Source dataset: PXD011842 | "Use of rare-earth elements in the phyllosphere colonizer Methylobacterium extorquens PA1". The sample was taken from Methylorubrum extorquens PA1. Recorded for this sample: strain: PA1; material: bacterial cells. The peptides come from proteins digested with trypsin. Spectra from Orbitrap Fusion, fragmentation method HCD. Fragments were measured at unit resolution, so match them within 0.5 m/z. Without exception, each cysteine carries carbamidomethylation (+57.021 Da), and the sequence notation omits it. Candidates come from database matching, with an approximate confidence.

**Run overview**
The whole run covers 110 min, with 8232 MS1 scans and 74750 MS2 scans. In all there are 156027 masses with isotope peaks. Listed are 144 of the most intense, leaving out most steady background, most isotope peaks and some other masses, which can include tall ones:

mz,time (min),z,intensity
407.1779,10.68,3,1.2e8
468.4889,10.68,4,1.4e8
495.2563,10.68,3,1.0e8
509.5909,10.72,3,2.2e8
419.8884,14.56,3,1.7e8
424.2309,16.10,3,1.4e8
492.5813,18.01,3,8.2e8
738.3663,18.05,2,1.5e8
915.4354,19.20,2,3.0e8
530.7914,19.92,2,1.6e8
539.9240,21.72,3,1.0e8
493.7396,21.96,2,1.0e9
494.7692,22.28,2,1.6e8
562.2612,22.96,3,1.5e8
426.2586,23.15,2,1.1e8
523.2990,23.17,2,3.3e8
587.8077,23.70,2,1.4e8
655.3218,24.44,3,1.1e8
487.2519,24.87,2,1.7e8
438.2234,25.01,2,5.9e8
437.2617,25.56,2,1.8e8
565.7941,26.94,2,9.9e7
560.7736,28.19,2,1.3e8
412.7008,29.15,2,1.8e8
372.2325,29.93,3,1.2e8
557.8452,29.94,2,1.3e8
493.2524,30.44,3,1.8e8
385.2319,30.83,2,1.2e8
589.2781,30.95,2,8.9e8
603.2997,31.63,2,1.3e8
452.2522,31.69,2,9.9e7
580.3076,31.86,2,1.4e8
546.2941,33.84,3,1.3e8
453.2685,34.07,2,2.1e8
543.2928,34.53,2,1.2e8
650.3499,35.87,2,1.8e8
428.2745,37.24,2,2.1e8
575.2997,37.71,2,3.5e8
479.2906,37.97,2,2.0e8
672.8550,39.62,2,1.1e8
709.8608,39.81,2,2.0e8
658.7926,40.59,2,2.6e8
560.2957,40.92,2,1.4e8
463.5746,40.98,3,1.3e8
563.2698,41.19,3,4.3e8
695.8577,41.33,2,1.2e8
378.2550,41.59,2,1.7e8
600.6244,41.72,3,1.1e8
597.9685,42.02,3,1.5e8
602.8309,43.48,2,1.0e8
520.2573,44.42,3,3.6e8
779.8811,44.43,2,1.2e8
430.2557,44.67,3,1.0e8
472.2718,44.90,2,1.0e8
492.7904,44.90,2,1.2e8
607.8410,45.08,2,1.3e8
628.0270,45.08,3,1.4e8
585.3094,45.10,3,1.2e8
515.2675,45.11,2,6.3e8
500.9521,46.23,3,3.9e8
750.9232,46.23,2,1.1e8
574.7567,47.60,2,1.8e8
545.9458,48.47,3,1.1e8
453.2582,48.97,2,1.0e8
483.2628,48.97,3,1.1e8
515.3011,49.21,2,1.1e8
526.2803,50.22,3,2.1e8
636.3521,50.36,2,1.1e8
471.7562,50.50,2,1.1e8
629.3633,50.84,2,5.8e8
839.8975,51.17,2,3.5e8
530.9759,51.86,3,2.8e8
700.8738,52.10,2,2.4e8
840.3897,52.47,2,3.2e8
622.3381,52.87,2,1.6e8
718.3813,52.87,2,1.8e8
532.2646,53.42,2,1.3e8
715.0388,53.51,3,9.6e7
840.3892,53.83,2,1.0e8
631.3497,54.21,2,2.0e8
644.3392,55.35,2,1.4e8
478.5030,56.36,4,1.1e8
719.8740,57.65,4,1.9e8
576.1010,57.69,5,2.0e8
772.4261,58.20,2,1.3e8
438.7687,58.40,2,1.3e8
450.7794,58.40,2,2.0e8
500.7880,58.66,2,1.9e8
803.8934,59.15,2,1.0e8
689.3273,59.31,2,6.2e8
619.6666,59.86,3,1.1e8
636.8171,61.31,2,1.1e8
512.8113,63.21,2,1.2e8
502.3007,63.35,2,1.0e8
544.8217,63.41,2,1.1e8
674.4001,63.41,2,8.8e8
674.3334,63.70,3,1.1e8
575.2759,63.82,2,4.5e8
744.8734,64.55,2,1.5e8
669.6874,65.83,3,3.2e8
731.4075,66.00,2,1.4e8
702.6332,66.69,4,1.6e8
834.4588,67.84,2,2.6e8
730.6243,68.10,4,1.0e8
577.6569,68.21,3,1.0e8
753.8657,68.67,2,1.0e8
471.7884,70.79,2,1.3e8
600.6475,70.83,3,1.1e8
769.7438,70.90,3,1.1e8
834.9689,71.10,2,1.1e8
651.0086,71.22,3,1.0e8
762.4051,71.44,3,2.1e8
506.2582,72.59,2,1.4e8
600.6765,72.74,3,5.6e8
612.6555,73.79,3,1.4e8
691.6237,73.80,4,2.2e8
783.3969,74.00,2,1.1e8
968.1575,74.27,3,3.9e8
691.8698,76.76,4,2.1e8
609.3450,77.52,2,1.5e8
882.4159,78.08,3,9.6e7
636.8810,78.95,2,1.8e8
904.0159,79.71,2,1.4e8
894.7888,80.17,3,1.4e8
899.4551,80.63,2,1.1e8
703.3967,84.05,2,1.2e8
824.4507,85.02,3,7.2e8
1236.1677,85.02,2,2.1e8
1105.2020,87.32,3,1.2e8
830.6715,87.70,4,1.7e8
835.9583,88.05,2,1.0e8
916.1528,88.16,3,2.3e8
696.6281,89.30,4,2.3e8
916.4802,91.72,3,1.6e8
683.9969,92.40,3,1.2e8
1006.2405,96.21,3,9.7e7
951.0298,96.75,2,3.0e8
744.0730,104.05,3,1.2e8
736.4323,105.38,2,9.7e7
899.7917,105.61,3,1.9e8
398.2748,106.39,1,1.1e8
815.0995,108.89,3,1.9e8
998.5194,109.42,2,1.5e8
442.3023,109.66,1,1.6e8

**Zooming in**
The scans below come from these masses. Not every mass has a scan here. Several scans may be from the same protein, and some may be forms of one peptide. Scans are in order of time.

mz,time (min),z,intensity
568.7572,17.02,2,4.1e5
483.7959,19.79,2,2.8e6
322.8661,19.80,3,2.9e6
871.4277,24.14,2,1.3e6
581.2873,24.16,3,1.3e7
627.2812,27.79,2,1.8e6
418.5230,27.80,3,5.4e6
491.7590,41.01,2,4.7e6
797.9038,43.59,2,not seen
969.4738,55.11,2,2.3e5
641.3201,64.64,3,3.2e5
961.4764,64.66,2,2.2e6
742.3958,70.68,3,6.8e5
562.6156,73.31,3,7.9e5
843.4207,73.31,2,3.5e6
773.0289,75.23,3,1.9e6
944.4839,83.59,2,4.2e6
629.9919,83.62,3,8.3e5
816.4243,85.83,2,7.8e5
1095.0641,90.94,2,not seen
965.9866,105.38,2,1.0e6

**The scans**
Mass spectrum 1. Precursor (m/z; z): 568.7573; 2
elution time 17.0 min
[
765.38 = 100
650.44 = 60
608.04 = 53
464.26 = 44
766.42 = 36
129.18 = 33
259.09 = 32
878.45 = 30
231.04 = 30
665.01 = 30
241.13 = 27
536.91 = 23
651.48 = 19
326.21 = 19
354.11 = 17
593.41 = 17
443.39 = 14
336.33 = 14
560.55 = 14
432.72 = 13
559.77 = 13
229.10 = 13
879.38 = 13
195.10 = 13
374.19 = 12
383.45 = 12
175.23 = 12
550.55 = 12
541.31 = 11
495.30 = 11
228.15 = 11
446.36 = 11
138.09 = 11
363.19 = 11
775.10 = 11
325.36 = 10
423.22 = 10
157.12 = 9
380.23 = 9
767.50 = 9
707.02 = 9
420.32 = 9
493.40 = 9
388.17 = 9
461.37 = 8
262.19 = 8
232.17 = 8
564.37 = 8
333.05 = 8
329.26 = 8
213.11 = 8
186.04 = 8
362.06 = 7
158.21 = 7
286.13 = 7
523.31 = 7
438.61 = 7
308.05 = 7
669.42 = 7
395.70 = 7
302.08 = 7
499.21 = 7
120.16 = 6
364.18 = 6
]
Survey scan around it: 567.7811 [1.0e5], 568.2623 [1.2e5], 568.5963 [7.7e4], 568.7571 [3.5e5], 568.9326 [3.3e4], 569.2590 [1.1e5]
Shortlist:
1. EEIDGETTSR (firm, 99%)
Source protein: Lipoprotein (KEC54_17305, A0A1P8QSJ1, Methylorubrum extorquens)
Assignments:
mz,ion
157.12,y1-H2O
175.23,y1
231.04,a2
241.13,b2-H2O
259.09,b2
262.19,y2
354.11,b3-H2O
363.19,y3
383.45,y7^2
464.26,y4
559.77,precursor-H2O^2
593.41,y5
650.44,y6
651.48,y6 iso1
765.38,y7
766.42,y7 iso1
878.45,y8
879.38,y8 iso1

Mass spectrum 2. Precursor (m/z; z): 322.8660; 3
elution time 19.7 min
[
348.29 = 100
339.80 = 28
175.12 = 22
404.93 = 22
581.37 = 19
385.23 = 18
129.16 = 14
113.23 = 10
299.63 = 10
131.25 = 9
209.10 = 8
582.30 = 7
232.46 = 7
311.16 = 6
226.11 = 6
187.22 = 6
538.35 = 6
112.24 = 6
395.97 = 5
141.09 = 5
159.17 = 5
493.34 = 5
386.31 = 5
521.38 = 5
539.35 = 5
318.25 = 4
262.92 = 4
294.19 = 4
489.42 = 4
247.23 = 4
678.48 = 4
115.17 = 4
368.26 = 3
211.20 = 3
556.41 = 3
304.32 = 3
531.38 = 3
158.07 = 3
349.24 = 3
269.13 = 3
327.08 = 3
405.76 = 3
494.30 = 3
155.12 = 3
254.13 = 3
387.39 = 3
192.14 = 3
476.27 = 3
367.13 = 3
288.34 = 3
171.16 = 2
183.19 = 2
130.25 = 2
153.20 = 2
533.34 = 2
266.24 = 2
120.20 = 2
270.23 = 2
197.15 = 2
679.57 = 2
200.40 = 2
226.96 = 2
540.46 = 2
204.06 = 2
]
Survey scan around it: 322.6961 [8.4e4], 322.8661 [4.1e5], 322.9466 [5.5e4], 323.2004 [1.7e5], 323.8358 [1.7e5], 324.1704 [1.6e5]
Shortlist:
1. GTLPGRPLR (firm, 99%)
Source protein: Lipoprotein (KEC54_17305, A0A1P8QSJ1, Methylorubrum extorquens)
Assignments:
mz,ion
131.25,a2
159.17,b2
175.12,y1
288.34,y2
299.63,y5^2
348.29,y6^2
385.23,y3
386.31,y3 iso1
404.93,y7^2
581.37,y5-NH3

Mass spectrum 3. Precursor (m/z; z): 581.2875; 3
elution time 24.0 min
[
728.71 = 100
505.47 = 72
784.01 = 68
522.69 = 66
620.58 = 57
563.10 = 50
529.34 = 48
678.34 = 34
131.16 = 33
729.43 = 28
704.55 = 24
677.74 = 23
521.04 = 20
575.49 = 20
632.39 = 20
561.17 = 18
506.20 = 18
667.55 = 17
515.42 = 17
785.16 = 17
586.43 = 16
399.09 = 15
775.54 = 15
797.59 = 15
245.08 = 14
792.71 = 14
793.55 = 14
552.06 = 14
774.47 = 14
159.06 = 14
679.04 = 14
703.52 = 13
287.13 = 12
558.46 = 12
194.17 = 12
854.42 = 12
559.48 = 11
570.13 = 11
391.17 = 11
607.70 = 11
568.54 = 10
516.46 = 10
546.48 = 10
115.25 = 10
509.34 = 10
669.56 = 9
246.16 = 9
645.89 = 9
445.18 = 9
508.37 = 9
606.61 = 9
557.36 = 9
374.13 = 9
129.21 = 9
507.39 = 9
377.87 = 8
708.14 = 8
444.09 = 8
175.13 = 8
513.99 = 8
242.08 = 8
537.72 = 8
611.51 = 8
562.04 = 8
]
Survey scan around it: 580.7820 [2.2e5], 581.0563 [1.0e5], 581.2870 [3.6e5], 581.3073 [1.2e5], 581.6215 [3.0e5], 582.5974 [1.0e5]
Shortlist:
1. SAQTDDDGRPLAAAPTR (firm, 99%)
Source protein: Lipoprotein (KEC54_17305, A0A1P8QSJ1, Methylorubrum extorquens)
Assignments:
mz,ion
131.16,a2
159.06,b2
175.13,y1
287.13,b3
399.09,y8^2
444.09,y4
505.47,y10^2
515.42,y5
522.69,b10^2
563.10,y11^2
575.49,precursor-H2O^3
586.43,y6
611.51,y12-H2O^2
620.58,y12^2
678.34,y13^2
728.71,y14^2
792.71,y15^2

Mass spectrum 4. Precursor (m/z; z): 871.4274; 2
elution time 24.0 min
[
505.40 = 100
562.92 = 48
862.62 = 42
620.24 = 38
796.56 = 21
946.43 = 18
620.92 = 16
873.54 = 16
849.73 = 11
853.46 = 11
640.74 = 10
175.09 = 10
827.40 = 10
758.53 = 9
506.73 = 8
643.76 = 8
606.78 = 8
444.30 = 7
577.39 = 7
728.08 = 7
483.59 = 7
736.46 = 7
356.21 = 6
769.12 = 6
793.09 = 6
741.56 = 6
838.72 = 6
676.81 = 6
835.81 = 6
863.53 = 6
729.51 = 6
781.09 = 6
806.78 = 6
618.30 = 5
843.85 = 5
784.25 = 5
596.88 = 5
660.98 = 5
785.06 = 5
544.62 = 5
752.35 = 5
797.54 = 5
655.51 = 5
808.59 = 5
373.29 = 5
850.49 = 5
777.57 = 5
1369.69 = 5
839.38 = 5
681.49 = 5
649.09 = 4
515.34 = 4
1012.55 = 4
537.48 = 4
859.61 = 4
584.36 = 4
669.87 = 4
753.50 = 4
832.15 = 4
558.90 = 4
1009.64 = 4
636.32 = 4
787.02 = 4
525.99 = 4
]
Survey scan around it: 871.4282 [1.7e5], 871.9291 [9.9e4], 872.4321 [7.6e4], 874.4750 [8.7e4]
Same neutral mass as scan 3, in a different charge state and at about the same time. Recurring here: that scan's y1, y4, y5, y10^2, y11^2 and y12^2.
Shortlist:
1. SAQTDDDGRPLAAAPTR (firm, 99%)
Source protein: Lipoprotein (KEC54_17305, A0A1P8QSJ1, Methylorubrum extorquens)
Assignments:
mz,ion
175.09,y1
356.21,y3-NH3
373.29,y3
444.30,y4
505.40,y10^2
515.34,y5
562.92,y11^2
618.30,b6
620.24,y12^2
681.49,y7-H2O
796.56,y8
797.54,y8 iso1
862.62,precursor-H2O^2
946.43,b9
1009.64,y10
1369.69,b14

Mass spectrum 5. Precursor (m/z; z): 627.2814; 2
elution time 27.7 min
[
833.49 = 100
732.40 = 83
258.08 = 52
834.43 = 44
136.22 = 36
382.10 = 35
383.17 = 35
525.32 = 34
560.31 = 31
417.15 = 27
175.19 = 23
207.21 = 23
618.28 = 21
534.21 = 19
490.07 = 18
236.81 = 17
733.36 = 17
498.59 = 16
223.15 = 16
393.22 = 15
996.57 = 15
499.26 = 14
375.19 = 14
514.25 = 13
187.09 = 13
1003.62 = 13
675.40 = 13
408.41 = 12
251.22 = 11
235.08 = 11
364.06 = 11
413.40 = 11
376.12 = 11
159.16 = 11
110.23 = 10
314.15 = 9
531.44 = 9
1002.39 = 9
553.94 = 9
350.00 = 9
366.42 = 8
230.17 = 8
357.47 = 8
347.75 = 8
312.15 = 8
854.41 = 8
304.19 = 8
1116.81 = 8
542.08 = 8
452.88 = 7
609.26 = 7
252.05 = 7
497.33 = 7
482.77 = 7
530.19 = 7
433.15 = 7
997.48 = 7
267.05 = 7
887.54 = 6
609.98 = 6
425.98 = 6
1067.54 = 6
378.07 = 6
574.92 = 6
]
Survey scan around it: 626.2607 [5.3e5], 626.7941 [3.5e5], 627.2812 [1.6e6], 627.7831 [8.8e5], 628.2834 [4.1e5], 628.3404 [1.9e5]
Shortlist:
1. ADAYTGDFTHR (firm, 99%)
Source protein: Probable farnesyl diphosphate synthase (ispA, A0A2N9ARG6, Methylorubrum extorquens)
Assignments:
mz,ion
110.23,imm H
136.22,imm Y
159.16,a2
175.19,y1
187.09,b2
230.17,a3
258.08,b3
312.15,y2
393.22,a4
408.41,y7-H2O^2
413.40,y3
417.15,y7^2
525.32,y9-H2O^2
534.21,y9^2
560.31,y4
618.28,precursor-H2O^2
675.40,y5
732.40,y6
733.36,y6 iso1
833.49,y7
834.43,y7 iso1
996.57,y8
997.48,y8 iso1
1067.54,y9

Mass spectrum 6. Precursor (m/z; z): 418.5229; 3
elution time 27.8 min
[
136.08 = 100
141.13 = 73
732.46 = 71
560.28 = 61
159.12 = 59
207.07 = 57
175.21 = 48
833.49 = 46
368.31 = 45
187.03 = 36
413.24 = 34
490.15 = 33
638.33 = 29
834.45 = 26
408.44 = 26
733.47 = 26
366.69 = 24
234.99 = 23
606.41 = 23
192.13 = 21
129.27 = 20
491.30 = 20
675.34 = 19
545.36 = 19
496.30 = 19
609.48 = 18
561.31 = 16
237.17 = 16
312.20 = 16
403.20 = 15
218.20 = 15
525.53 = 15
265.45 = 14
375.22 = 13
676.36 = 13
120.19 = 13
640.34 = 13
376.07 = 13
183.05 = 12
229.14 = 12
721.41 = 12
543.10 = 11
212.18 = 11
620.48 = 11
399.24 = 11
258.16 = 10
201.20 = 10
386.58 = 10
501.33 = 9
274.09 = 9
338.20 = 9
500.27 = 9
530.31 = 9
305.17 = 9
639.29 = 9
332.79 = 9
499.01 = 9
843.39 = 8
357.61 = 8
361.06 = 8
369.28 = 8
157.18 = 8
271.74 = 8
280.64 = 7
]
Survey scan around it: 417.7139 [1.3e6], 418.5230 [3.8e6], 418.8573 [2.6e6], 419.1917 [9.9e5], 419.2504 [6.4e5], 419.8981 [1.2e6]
The same neutral mass as scan 5, in a different charge state and at about the same time. The peaks in common include scan 5's b3, y1, y2, y3, y4, y5, y6 and y7.
Shortlist:
1. ADAYTGDFTHR (firm, 99%)
Source protein: Probable farnesyl diphosphate synthase (ispA, A0A2N9ARG6, Methylorubrum extorquens)
Assignments:
mz,ion
120.19,imm F
136.08,imm Y
157.18,y1-H2O
159.12,a2
175.21,y1
187.03,b2
207.07,y3^2
258.16,b3
271.74,y4-H2O^2
280.64,y4^2
312.20,y2
338.20,y5^2
366.69,y6^2
403.20,b4-H2O
413.24,y3
499.01,y8^2
560.28,y4
561.31,y4 iso1
675.34,y5
732.46,y6
733.47,y6 iso1
833.49,y7
834.45,y7 iso1

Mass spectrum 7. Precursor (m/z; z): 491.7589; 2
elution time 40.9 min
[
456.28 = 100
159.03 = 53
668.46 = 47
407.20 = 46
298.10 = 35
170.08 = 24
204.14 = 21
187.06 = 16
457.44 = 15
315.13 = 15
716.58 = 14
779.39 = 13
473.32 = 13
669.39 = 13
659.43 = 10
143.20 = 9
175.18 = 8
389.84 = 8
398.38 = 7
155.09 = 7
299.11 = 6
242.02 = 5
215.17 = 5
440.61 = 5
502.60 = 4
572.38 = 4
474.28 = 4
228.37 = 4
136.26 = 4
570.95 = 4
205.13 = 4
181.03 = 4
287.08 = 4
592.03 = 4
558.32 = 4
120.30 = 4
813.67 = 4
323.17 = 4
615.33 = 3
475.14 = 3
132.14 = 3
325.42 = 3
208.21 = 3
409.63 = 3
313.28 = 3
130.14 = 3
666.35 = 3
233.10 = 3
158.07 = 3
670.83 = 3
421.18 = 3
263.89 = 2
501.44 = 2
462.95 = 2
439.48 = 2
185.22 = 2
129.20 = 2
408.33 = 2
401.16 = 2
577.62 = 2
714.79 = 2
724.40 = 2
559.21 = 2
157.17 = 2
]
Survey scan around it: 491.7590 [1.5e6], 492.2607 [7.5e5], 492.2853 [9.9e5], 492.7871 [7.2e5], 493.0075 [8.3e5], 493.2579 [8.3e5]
Shortlist:
1. WQPDPAIR (good, 90%)
Source protein: Probable farnesyl diphosphate synthase (ispA, A0A2N9ARG6, Methylorubrum extorquens)
Assignments:
mz,ion
157.17,y1-H2O
158.07,y1-NH3
175.18,y1
287.08,a2
298.10,b2-NH3
315.13,b2
389.84,y7-H2O^2
456.28,y4
457.44,y4 iso1
668.46,y6
669.39,y6 iso1
779.39,y7-NH3

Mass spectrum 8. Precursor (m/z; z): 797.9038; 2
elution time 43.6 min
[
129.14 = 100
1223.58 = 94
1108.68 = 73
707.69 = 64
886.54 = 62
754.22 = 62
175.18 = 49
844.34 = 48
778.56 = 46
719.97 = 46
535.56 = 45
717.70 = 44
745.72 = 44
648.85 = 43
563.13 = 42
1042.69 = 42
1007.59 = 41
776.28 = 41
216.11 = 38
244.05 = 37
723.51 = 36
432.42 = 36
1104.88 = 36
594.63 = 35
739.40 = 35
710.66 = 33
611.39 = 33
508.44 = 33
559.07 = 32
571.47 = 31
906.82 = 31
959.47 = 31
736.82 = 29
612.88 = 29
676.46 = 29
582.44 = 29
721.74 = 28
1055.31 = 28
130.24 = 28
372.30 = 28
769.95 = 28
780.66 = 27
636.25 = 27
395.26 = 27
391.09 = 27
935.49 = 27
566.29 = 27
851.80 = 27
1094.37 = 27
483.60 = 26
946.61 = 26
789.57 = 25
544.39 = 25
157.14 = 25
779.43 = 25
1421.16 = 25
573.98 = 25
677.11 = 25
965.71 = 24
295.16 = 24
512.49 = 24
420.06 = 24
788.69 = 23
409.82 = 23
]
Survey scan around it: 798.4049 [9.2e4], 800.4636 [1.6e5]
Shortlist:
1. GVSKDTTQAAQWFR (firm, 99%)
Source protein: Sel1 repeat family protein (KEC54_13315, A0AAX3WPY2, Methylorubrum extorquens)
Assignments:
mz,ion
129.14,a2
157.14,b2
175.18,y1
216.11,a3
244.05,b3
372.30,b4
508.44,y3
544.39,b11^2
636.25,y4
676.46,y11^2
707.69,y5
719.97,y12^2
778.56,y6
779.43,y6 iso1
906.82,y7
959.47,b10
1007.59,y8
1108.68,y9
1223.58,y10

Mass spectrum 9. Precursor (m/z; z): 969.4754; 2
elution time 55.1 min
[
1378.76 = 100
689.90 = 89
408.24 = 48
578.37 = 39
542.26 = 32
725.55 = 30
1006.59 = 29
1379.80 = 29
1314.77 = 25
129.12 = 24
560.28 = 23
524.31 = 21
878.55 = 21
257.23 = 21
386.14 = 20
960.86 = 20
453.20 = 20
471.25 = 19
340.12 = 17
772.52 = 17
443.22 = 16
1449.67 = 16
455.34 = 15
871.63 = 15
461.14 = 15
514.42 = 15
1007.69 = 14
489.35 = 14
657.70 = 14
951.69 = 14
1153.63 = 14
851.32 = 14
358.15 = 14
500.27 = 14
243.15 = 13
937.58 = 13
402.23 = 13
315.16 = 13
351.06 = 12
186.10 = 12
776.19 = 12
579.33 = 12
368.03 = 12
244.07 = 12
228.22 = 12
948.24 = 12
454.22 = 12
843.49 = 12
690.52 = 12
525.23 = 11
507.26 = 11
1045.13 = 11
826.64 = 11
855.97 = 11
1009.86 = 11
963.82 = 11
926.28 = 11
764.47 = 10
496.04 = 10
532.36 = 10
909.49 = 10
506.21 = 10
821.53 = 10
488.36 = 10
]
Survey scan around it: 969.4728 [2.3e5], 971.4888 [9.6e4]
Shortlist:
1. SSSGGLAPQM(+15.99)GAGGSVGLGGKF (firm, 99%)
Source protein: Lipoprotein (KEC54_17305, A0A1P8QSJ1, Methylorubrum extorquens)
Assignments:
mz,ion
358.15,b5-H2O
408.24,y4
471.25,b6-H2O
489.35,b6
532.36,a7
542.26,b7-H2O
560.28,b7
578.37,y6
579.33,y6 iso1
689.90,y15^2
725.55,y16^2
764.47,y8
821.53,y9
878.55,y10
926.28,y21^2
1006.59,y12
1007.69,y12 iso1
1153.63,y13
1378.76,y15
1379.80,y15 iso1
1449.67,y16

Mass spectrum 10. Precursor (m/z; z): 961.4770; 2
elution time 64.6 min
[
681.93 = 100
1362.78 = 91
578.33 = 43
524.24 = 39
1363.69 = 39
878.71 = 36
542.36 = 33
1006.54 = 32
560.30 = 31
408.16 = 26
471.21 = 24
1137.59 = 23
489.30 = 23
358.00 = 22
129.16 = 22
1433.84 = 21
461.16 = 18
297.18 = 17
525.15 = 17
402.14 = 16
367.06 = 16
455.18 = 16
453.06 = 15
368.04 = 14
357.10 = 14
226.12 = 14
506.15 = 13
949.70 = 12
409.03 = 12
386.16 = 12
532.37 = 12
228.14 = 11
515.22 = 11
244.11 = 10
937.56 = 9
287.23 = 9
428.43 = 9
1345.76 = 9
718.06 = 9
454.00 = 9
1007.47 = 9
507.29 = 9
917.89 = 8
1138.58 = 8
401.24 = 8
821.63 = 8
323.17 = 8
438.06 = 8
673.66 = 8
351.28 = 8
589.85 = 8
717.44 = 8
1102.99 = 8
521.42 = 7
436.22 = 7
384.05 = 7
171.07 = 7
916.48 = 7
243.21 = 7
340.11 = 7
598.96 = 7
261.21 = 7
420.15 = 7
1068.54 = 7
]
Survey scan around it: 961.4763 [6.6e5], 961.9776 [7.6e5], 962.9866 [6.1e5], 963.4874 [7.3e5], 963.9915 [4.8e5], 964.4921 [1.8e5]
Compared with scan 9, the neutral mass is about 16.00 Da lighter. Recurring here: that scan's b6, b7, y4, y6, y9 and y12. Moved by the same mass, divided by the ion's charge: that scan's y13 to 1137.59, y15 to 1362.78, y15^2 to 681.93, y16 to 1433.84, y16^2 to 717.44.
Shortlist:
1. SSSGGLAPQMGAGGSVGLGGKF (firm, 99%)
Source protein: Lipoprotein (KEC54_17305, A0A1P8QSJ1, Methylorubrum extorquens)
Assignments:
mz,ion
244.11,b3-H2O
351.28,y3
408.16,y4
471.21,b6-H2O
489.30,b6
521.42,y5
532.37,a7
542.36,b7-H2O
560.30,b7
578.33,y6
681.93,y15^2
717.44,y16^2
821.63,y9
878.71,y10 or b21^2
916.48,b10
917.89,y21^2
949.70,y11
1006.54,y12
1007.47,y12 iso1
1137.59,y13
1138.58,y13 iso1
1345.76,y15-NH3
1362.78,y15
1363.69,y15 iso1
1433.84,y16

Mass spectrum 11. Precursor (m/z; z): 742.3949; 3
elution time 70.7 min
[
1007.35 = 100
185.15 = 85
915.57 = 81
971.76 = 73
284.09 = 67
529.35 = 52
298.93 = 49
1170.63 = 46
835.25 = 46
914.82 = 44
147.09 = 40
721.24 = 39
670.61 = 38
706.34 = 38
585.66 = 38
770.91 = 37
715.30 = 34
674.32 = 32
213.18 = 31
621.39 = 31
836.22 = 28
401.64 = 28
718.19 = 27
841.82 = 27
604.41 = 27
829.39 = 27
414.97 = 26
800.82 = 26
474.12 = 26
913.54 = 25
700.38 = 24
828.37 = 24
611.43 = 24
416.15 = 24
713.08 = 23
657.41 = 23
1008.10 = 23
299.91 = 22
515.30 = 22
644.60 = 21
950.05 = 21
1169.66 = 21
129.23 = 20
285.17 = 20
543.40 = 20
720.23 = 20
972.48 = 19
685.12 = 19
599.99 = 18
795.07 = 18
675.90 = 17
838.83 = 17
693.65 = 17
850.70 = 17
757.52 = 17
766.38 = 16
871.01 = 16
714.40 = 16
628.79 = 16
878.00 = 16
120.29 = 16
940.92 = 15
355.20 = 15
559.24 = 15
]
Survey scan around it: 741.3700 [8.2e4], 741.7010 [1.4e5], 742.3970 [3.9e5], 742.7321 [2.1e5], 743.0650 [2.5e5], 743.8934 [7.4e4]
Shortlist:
1. LVALCEEAVAPWGDRAQVLK (firm, 99%)
Source protein: Probable farnesyl diphosphate synthase (ispA, A0A2N9ARG6, Methylorubrum extorquens)
Assignments:
mz,ion
147.09,y1
185.15,a2
213.18,b2
284.09,b3
585.66,y10^2
670.61,y12^2 or b12^2
706.34,y13^2
714.40,y6
770.91,y14^2
829.39,y7
835.25,y15^2
914.82,y16^2
971.76,y17^2
1007.35,y18^2
1169.66,y10

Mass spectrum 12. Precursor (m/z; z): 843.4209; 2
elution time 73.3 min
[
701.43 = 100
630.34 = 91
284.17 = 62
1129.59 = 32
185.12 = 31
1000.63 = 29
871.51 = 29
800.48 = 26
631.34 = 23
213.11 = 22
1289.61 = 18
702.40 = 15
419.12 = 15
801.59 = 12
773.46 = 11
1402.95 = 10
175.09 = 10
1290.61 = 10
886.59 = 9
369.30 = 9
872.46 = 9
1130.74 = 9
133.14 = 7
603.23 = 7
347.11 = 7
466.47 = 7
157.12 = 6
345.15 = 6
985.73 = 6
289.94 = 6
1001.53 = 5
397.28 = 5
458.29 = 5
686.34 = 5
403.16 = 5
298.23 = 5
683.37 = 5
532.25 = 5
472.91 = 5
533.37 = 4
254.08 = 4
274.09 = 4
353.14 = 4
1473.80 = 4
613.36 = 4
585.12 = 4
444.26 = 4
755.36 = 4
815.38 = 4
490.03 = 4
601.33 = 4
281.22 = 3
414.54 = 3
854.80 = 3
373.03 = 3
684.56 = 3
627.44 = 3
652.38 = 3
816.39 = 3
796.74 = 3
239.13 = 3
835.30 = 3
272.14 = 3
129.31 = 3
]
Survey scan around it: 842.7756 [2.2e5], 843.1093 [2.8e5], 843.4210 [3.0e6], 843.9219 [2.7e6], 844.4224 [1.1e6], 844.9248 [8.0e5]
Against scan 11, the neutral mass is about 539.34 Da lighter. Recurring here: that scan's b2 and b3. Moved by the same mass: that scan's y6 to 175.09 (y1 here), y10 to 630.34 (y5 here).
Shortlist:
1. LVALCEEAVAPWGDR (firm, 99%)
Source protein: Probable farnesyl diphosphate synthase (ispA, A0A2N9ARG6, Methylorubrum extorquens)
Assignments:
mz,ion
157.12,y1-H2O
175.09,y1
185.12,a2
213.11,b2
272.14,y2-H2O
284.17,b3
347.11,y3
369.30,a4
397.28,b4
613.36,y5-NH3
630.34,y5
631.34,y5 iso1
683.37,y6-H2O
686.34,b6
701.43,y6
702.40,y6 iso1
800.48,y7
801.59,y7 iso1
815.38,b7
871.51,y8
872.46,y8 iso1
886.59,b8
985.73,b9
1000.63,y9
1001.53,y9 iso1
1129.59,y10
1130.74,y10 iso1
1289.61,y11
1290.61,y11 iso1
1402.95,y12
1473.80,y13

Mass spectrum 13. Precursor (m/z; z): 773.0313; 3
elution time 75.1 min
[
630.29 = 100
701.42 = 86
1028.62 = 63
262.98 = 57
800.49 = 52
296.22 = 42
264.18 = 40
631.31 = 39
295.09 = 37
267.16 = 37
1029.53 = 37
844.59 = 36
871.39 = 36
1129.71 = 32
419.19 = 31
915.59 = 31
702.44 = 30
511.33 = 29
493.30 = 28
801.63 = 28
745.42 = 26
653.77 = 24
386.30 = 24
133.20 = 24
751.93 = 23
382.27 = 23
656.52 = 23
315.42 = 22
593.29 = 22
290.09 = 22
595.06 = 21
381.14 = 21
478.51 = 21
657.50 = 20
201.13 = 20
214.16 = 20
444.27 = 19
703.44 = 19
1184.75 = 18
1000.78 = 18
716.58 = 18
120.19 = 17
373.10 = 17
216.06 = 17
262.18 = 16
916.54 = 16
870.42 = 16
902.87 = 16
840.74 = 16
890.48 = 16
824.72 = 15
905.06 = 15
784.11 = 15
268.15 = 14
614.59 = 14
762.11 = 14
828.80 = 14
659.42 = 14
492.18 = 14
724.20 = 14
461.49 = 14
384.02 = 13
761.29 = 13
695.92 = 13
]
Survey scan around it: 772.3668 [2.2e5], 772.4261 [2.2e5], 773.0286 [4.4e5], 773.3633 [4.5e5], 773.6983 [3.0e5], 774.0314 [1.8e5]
Against scan 12, the neutral mass is about 631.24 Da heavier. The peaks in common include scan 12's y5, y6, y7, y8 and y10. Shifted by that mass: that scan's b3 to 915.59 (b8 here), b4 to 1028.62 (b9 here).
Shortlist:
1. AECDRLVALCEEAVAPWGDR (firm, 99%)
Source protein: Probable farnesyl diphosphate synthase (ispA, A0A2N9ARG6, Methylorubrum extorquens)
Assignments:
mz,ion
201.13,b2
267.16,y4^2
290.09,y2
595.06,b10^2
630.29,y5
631.31,y5 iso1
659.42,b11^2
701.42,y6
702.44,y6 iso1
724.20,b12^2
745.42,b6
800.49,y7
801.63,y7 iso1
844.59,b15^2 or b7
871.39,y8
915.59,b8
916.54,b8 iso1
1028.62,b9
1029.53,b9 iso1
1129.71,y10

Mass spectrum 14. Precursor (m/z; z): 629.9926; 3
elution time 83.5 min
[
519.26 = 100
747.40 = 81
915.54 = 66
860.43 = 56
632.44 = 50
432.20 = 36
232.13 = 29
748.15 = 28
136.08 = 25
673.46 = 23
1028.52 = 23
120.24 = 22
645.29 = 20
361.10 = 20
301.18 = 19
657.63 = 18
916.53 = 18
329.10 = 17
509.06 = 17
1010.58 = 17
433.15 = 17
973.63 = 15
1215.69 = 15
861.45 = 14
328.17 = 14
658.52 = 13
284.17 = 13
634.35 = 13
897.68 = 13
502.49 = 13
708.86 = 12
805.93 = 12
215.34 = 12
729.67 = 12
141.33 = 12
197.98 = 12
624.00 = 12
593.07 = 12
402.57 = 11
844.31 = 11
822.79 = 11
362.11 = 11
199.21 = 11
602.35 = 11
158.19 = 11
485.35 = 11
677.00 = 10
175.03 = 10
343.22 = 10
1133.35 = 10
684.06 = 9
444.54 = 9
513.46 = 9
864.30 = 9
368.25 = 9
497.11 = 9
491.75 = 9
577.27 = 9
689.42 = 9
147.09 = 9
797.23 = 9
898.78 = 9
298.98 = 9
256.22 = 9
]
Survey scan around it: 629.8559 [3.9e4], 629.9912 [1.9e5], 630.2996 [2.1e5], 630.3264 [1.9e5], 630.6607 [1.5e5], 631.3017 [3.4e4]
Shortlist:
1. ASGLGGMVGGQLLDLSAEGR (firm, 99%)
Source protein: Probable farnesyl diphosphate synthase (ispA, A0A2N9ARG6, Methylorubrum extorquens)
Assignments:
mz,ion
158.19,y1-NH3
175.03,y1
232.13,y2
329.10,b4
343.22,y3-H2O
361.10,y3
368.25,b5-H2O
432.20,y4
519.26,y5
624.00,precursor-H2O^3
632.44,y6
673.46,b8
747.40,y7
860.43,y8
861.45,y8 iso1
915.54,b11
916.53,b11 iso1
973.63,y9
1028.52,b12
1215.69,y12

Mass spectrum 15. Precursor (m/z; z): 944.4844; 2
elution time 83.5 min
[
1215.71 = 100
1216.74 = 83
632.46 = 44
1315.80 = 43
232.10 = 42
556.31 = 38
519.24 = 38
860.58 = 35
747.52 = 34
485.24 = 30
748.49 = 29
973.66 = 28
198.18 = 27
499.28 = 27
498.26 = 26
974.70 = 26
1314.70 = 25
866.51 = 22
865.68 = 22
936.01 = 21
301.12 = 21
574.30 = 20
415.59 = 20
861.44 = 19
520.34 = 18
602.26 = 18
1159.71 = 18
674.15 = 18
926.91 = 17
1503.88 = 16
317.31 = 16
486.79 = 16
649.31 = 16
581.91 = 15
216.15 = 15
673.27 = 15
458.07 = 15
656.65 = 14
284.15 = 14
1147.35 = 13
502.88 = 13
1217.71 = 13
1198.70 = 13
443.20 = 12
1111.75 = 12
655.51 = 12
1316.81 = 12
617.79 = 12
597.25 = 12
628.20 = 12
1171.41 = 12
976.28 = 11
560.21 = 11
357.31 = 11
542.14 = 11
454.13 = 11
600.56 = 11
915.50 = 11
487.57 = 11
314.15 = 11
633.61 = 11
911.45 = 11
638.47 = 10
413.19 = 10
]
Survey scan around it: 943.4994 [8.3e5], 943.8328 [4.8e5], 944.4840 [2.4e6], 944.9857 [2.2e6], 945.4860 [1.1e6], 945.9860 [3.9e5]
The same neutral mass as scan 14, at another charge and at about the same time. The peaks in common include scan 14's b11, y2, y5, y6, y7, y8, y9 and y12.
Shortlist:
1. ASGLGGMVGGQLLDLSAEGR (firm, 99%)
Source protein: Probable farnesyl diphosphate synthase (ispA, A0A2N9ARG6, Methylorubrum extorquens)
Assignments:
mz,ion
198.18,b3-H2O
216.15,b3
232.10,y2
301.12,a4
443.20,b6
519.24,y5
556.31,b7-H2O
574.30,b7
632.46,y6
633.61,y6 iso1
655.51,b8-H2O
673.27,b8
747.52,y7
860.58,y8
861.44,y8 iso1
865.68,y18^2
915.50,b11
973.66,y9
1198.70,y12-NH3
1215.71,y12
1216.74,y12 iso1
1314.70,y13

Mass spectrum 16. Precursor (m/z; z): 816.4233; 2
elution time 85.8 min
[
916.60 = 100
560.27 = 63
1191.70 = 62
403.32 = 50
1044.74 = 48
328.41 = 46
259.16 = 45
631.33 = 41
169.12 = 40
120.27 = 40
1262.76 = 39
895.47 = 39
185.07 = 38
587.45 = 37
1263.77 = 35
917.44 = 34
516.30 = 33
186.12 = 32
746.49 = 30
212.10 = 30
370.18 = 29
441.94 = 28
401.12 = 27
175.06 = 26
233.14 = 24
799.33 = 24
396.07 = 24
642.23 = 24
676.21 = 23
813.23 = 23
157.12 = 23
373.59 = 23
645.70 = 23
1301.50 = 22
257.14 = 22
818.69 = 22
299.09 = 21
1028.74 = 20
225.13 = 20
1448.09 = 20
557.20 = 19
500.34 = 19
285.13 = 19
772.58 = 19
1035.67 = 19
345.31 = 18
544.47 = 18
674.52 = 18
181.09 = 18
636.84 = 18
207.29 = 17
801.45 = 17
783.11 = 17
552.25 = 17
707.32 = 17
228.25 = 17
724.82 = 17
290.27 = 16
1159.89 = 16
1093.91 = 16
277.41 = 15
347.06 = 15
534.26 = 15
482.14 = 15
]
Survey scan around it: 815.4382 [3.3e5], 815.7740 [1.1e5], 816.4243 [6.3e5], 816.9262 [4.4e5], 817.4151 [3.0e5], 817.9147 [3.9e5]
Shortlist:
1. ALGQAFQVADDILDR (firm, 99%)
Source protein: Probable farnesyl diphosphate synthase (ispA, A0A2N9ARG6, Methylorubrum extorquens)
Assignments:
mz,ion
120.27,imm F
157.12,a2 or y1-H2O
175.06,y1
185.07,b2
290.27,y2
370.18,b4
403.32,y3
516.30,y4
631.33,y5
746.49,y6
916.60,y8
917.44,y8 iso1
1044.74,y9
1191.70,y10
1262.76,y11
1263.77,y11 iso1

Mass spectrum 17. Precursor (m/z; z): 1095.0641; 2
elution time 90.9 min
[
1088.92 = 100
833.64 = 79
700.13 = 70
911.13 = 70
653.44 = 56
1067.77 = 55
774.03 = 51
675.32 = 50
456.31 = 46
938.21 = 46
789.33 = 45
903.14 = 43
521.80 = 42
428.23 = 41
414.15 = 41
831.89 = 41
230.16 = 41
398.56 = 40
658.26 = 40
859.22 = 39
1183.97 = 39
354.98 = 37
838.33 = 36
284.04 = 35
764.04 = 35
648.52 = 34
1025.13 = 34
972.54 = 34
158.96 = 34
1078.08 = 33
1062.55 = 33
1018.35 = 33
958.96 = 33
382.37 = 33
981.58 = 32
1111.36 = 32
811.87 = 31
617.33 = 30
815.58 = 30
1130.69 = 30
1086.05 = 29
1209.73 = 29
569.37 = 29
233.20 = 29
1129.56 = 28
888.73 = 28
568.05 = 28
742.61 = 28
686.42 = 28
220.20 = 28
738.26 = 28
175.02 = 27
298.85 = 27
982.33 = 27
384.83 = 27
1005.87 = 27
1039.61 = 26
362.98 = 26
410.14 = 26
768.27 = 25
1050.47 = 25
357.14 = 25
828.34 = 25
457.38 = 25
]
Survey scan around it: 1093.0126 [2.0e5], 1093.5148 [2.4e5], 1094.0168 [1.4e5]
Shortlist:
1. TGAILAFSVEAGALVGGANADER (fair, 75%)
Source protein: Probable farnesyl diphosphate synthase (ispA, A0A2N9ARG6, Methylorubrum extorquens), if the peptide is right
Assignments:
mz,ion
158.96,b2
175.02,y1
230.16,b3
456.31,b5
675.32,y6
789.33,y8
831.89,y17^2
888.73,y9
1086.05,precursor-H2O^2
1129.56,y12

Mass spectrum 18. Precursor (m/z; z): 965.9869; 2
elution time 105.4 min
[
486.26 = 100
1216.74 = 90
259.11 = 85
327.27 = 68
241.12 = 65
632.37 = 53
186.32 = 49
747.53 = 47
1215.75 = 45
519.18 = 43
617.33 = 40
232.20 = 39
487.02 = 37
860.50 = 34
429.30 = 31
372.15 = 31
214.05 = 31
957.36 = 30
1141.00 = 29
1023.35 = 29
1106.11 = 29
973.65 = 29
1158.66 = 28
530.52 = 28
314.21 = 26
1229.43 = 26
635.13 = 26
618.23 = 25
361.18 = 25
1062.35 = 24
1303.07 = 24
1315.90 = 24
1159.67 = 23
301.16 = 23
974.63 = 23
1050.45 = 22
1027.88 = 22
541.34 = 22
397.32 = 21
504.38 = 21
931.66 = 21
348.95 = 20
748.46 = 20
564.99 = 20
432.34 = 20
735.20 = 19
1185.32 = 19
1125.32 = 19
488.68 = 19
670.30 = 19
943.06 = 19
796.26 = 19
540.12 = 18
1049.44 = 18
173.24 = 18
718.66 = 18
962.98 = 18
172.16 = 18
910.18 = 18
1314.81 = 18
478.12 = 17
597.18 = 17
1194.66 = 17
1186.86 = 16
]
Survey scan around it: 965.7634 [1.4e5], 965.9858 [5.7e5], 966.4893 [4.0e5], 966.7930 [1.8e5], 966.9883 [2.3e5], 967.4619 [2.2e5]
Compared with scan 14, this peptide measures about 43.00 Da heavier. Shared peaks include that scan's y3, y4, y5, y6, y7, y8, y9 and y12. Shifted by that mass: that scan's b4 to 372.15.
Shortlist:
1. (+43.01)-ASGLGGMVGGQLLDLSAEGR (good, 90%)
Source protein: Probable farnesyl diphosphate synthase (ispA, A0A2N9ARG6, Methylorubrum extorquens)
Assignments:
mz,ion
232.20,y2
241.12,b3-H2O
259.11,b3
361.18,y3
372.15,b4
429.30,b5
432.34,y4
486.26,b6
519.18,y5
617.33,b7
632.37,y6
747.53,y7
748.46,y7 iso1
860.50,y8
973.65,y9
974.63,y9 iso1
1158.66,y11
1159.67,y11 iso1
1215.75,y12
1314.81,y13

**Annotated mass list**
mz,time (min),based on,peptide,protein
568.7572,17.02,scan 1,EEIDGETTSR,Lipoprotein (A0A1P8QSJ1)
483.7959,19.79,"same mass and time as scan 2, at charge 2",GTLPGRPLR,Lipoprotein (A0A1P8QSJ1)
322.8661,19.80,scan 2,GTLPGRPLR,Lipoprotein (A0A1P8QSJ1)
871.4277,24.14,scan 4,SAQTDDDGRPLAAAPTR,Lipoprotein (A0A1P8QSJ1)
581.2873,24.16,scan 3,SAQTDDDGRPLAAAPTR,Lipoprotein (A0A1P8QSJ1)
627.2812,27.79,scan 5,ADAYTGDFTHR,ispA
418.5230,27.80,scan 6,ADAYTGDFTHR,ispA
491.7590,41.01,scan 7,WQPDPAIR,ispA
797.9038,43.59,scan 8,GVSKDTTQAAQWFR,Sel1 repeat family protein (A0AAX3WPY2)
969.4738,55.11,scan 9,SSSGGLAPQM(+15.99)GAGGSVGLGGKF,Lipoprotein (A0A1P8QSJ1)
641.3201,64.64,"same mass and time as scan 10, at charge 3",SSSGGLAPQMGAGGSVGLGGKF,Lipoprotein (A0A1P8QSJ1)
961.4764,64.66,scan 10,SSSGGLAPQMGAGGSVGLGGKF,Lipoprotein (A0A1P8QSJ1)
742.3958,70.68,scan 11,LVALCEEAVAPWGDRAQVLK,ispA
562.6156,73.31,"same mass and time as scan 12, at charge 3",LVALCEEAVAPWGDR,ispA
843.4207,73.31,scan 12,LVALCEEAVAPWGDR,ispA
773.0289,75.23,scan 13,AECDRLVALCEEAVAPWGDR,ispA
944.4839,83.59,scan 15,ASGLGGMVGGQLLDLSAEGR,ispA
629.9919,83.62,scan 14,ASGLGGMVGGQLLDLSAEGR,ispA
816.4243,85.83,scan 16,ALGQAFQVADDILDR,ispA
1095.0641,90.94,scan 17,TGAILAFSVEAGALVGGANADER (uncertain),"ispA, if the peptide is right"
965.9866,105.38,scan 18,(+43.01)-ASGLGGMVGGQLLDLSAEGR,ispA

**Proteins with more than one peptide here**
- Scans 1, 2, 3, 4, 9 and 10: 4 peptides of Lipoprotein (KEC54_17305, A0A1P8QSJ1, Methylorubrum extorquens). These scans cover residues 43-68 and 93-124 of its 124 residues.
- Scans 5, 6, 7, 11, 12, 13, 14, 15, 16 and 18: 7 peptides of Probable farnesyl diphosphate synthase (ispA, A0A2N9ARG6, Methylorubrum extorquens). These scans cover residues 13-23, 152-159, 169-188, 238-252 and 285-309 of its 320 residues. Scan 17 may belong here too.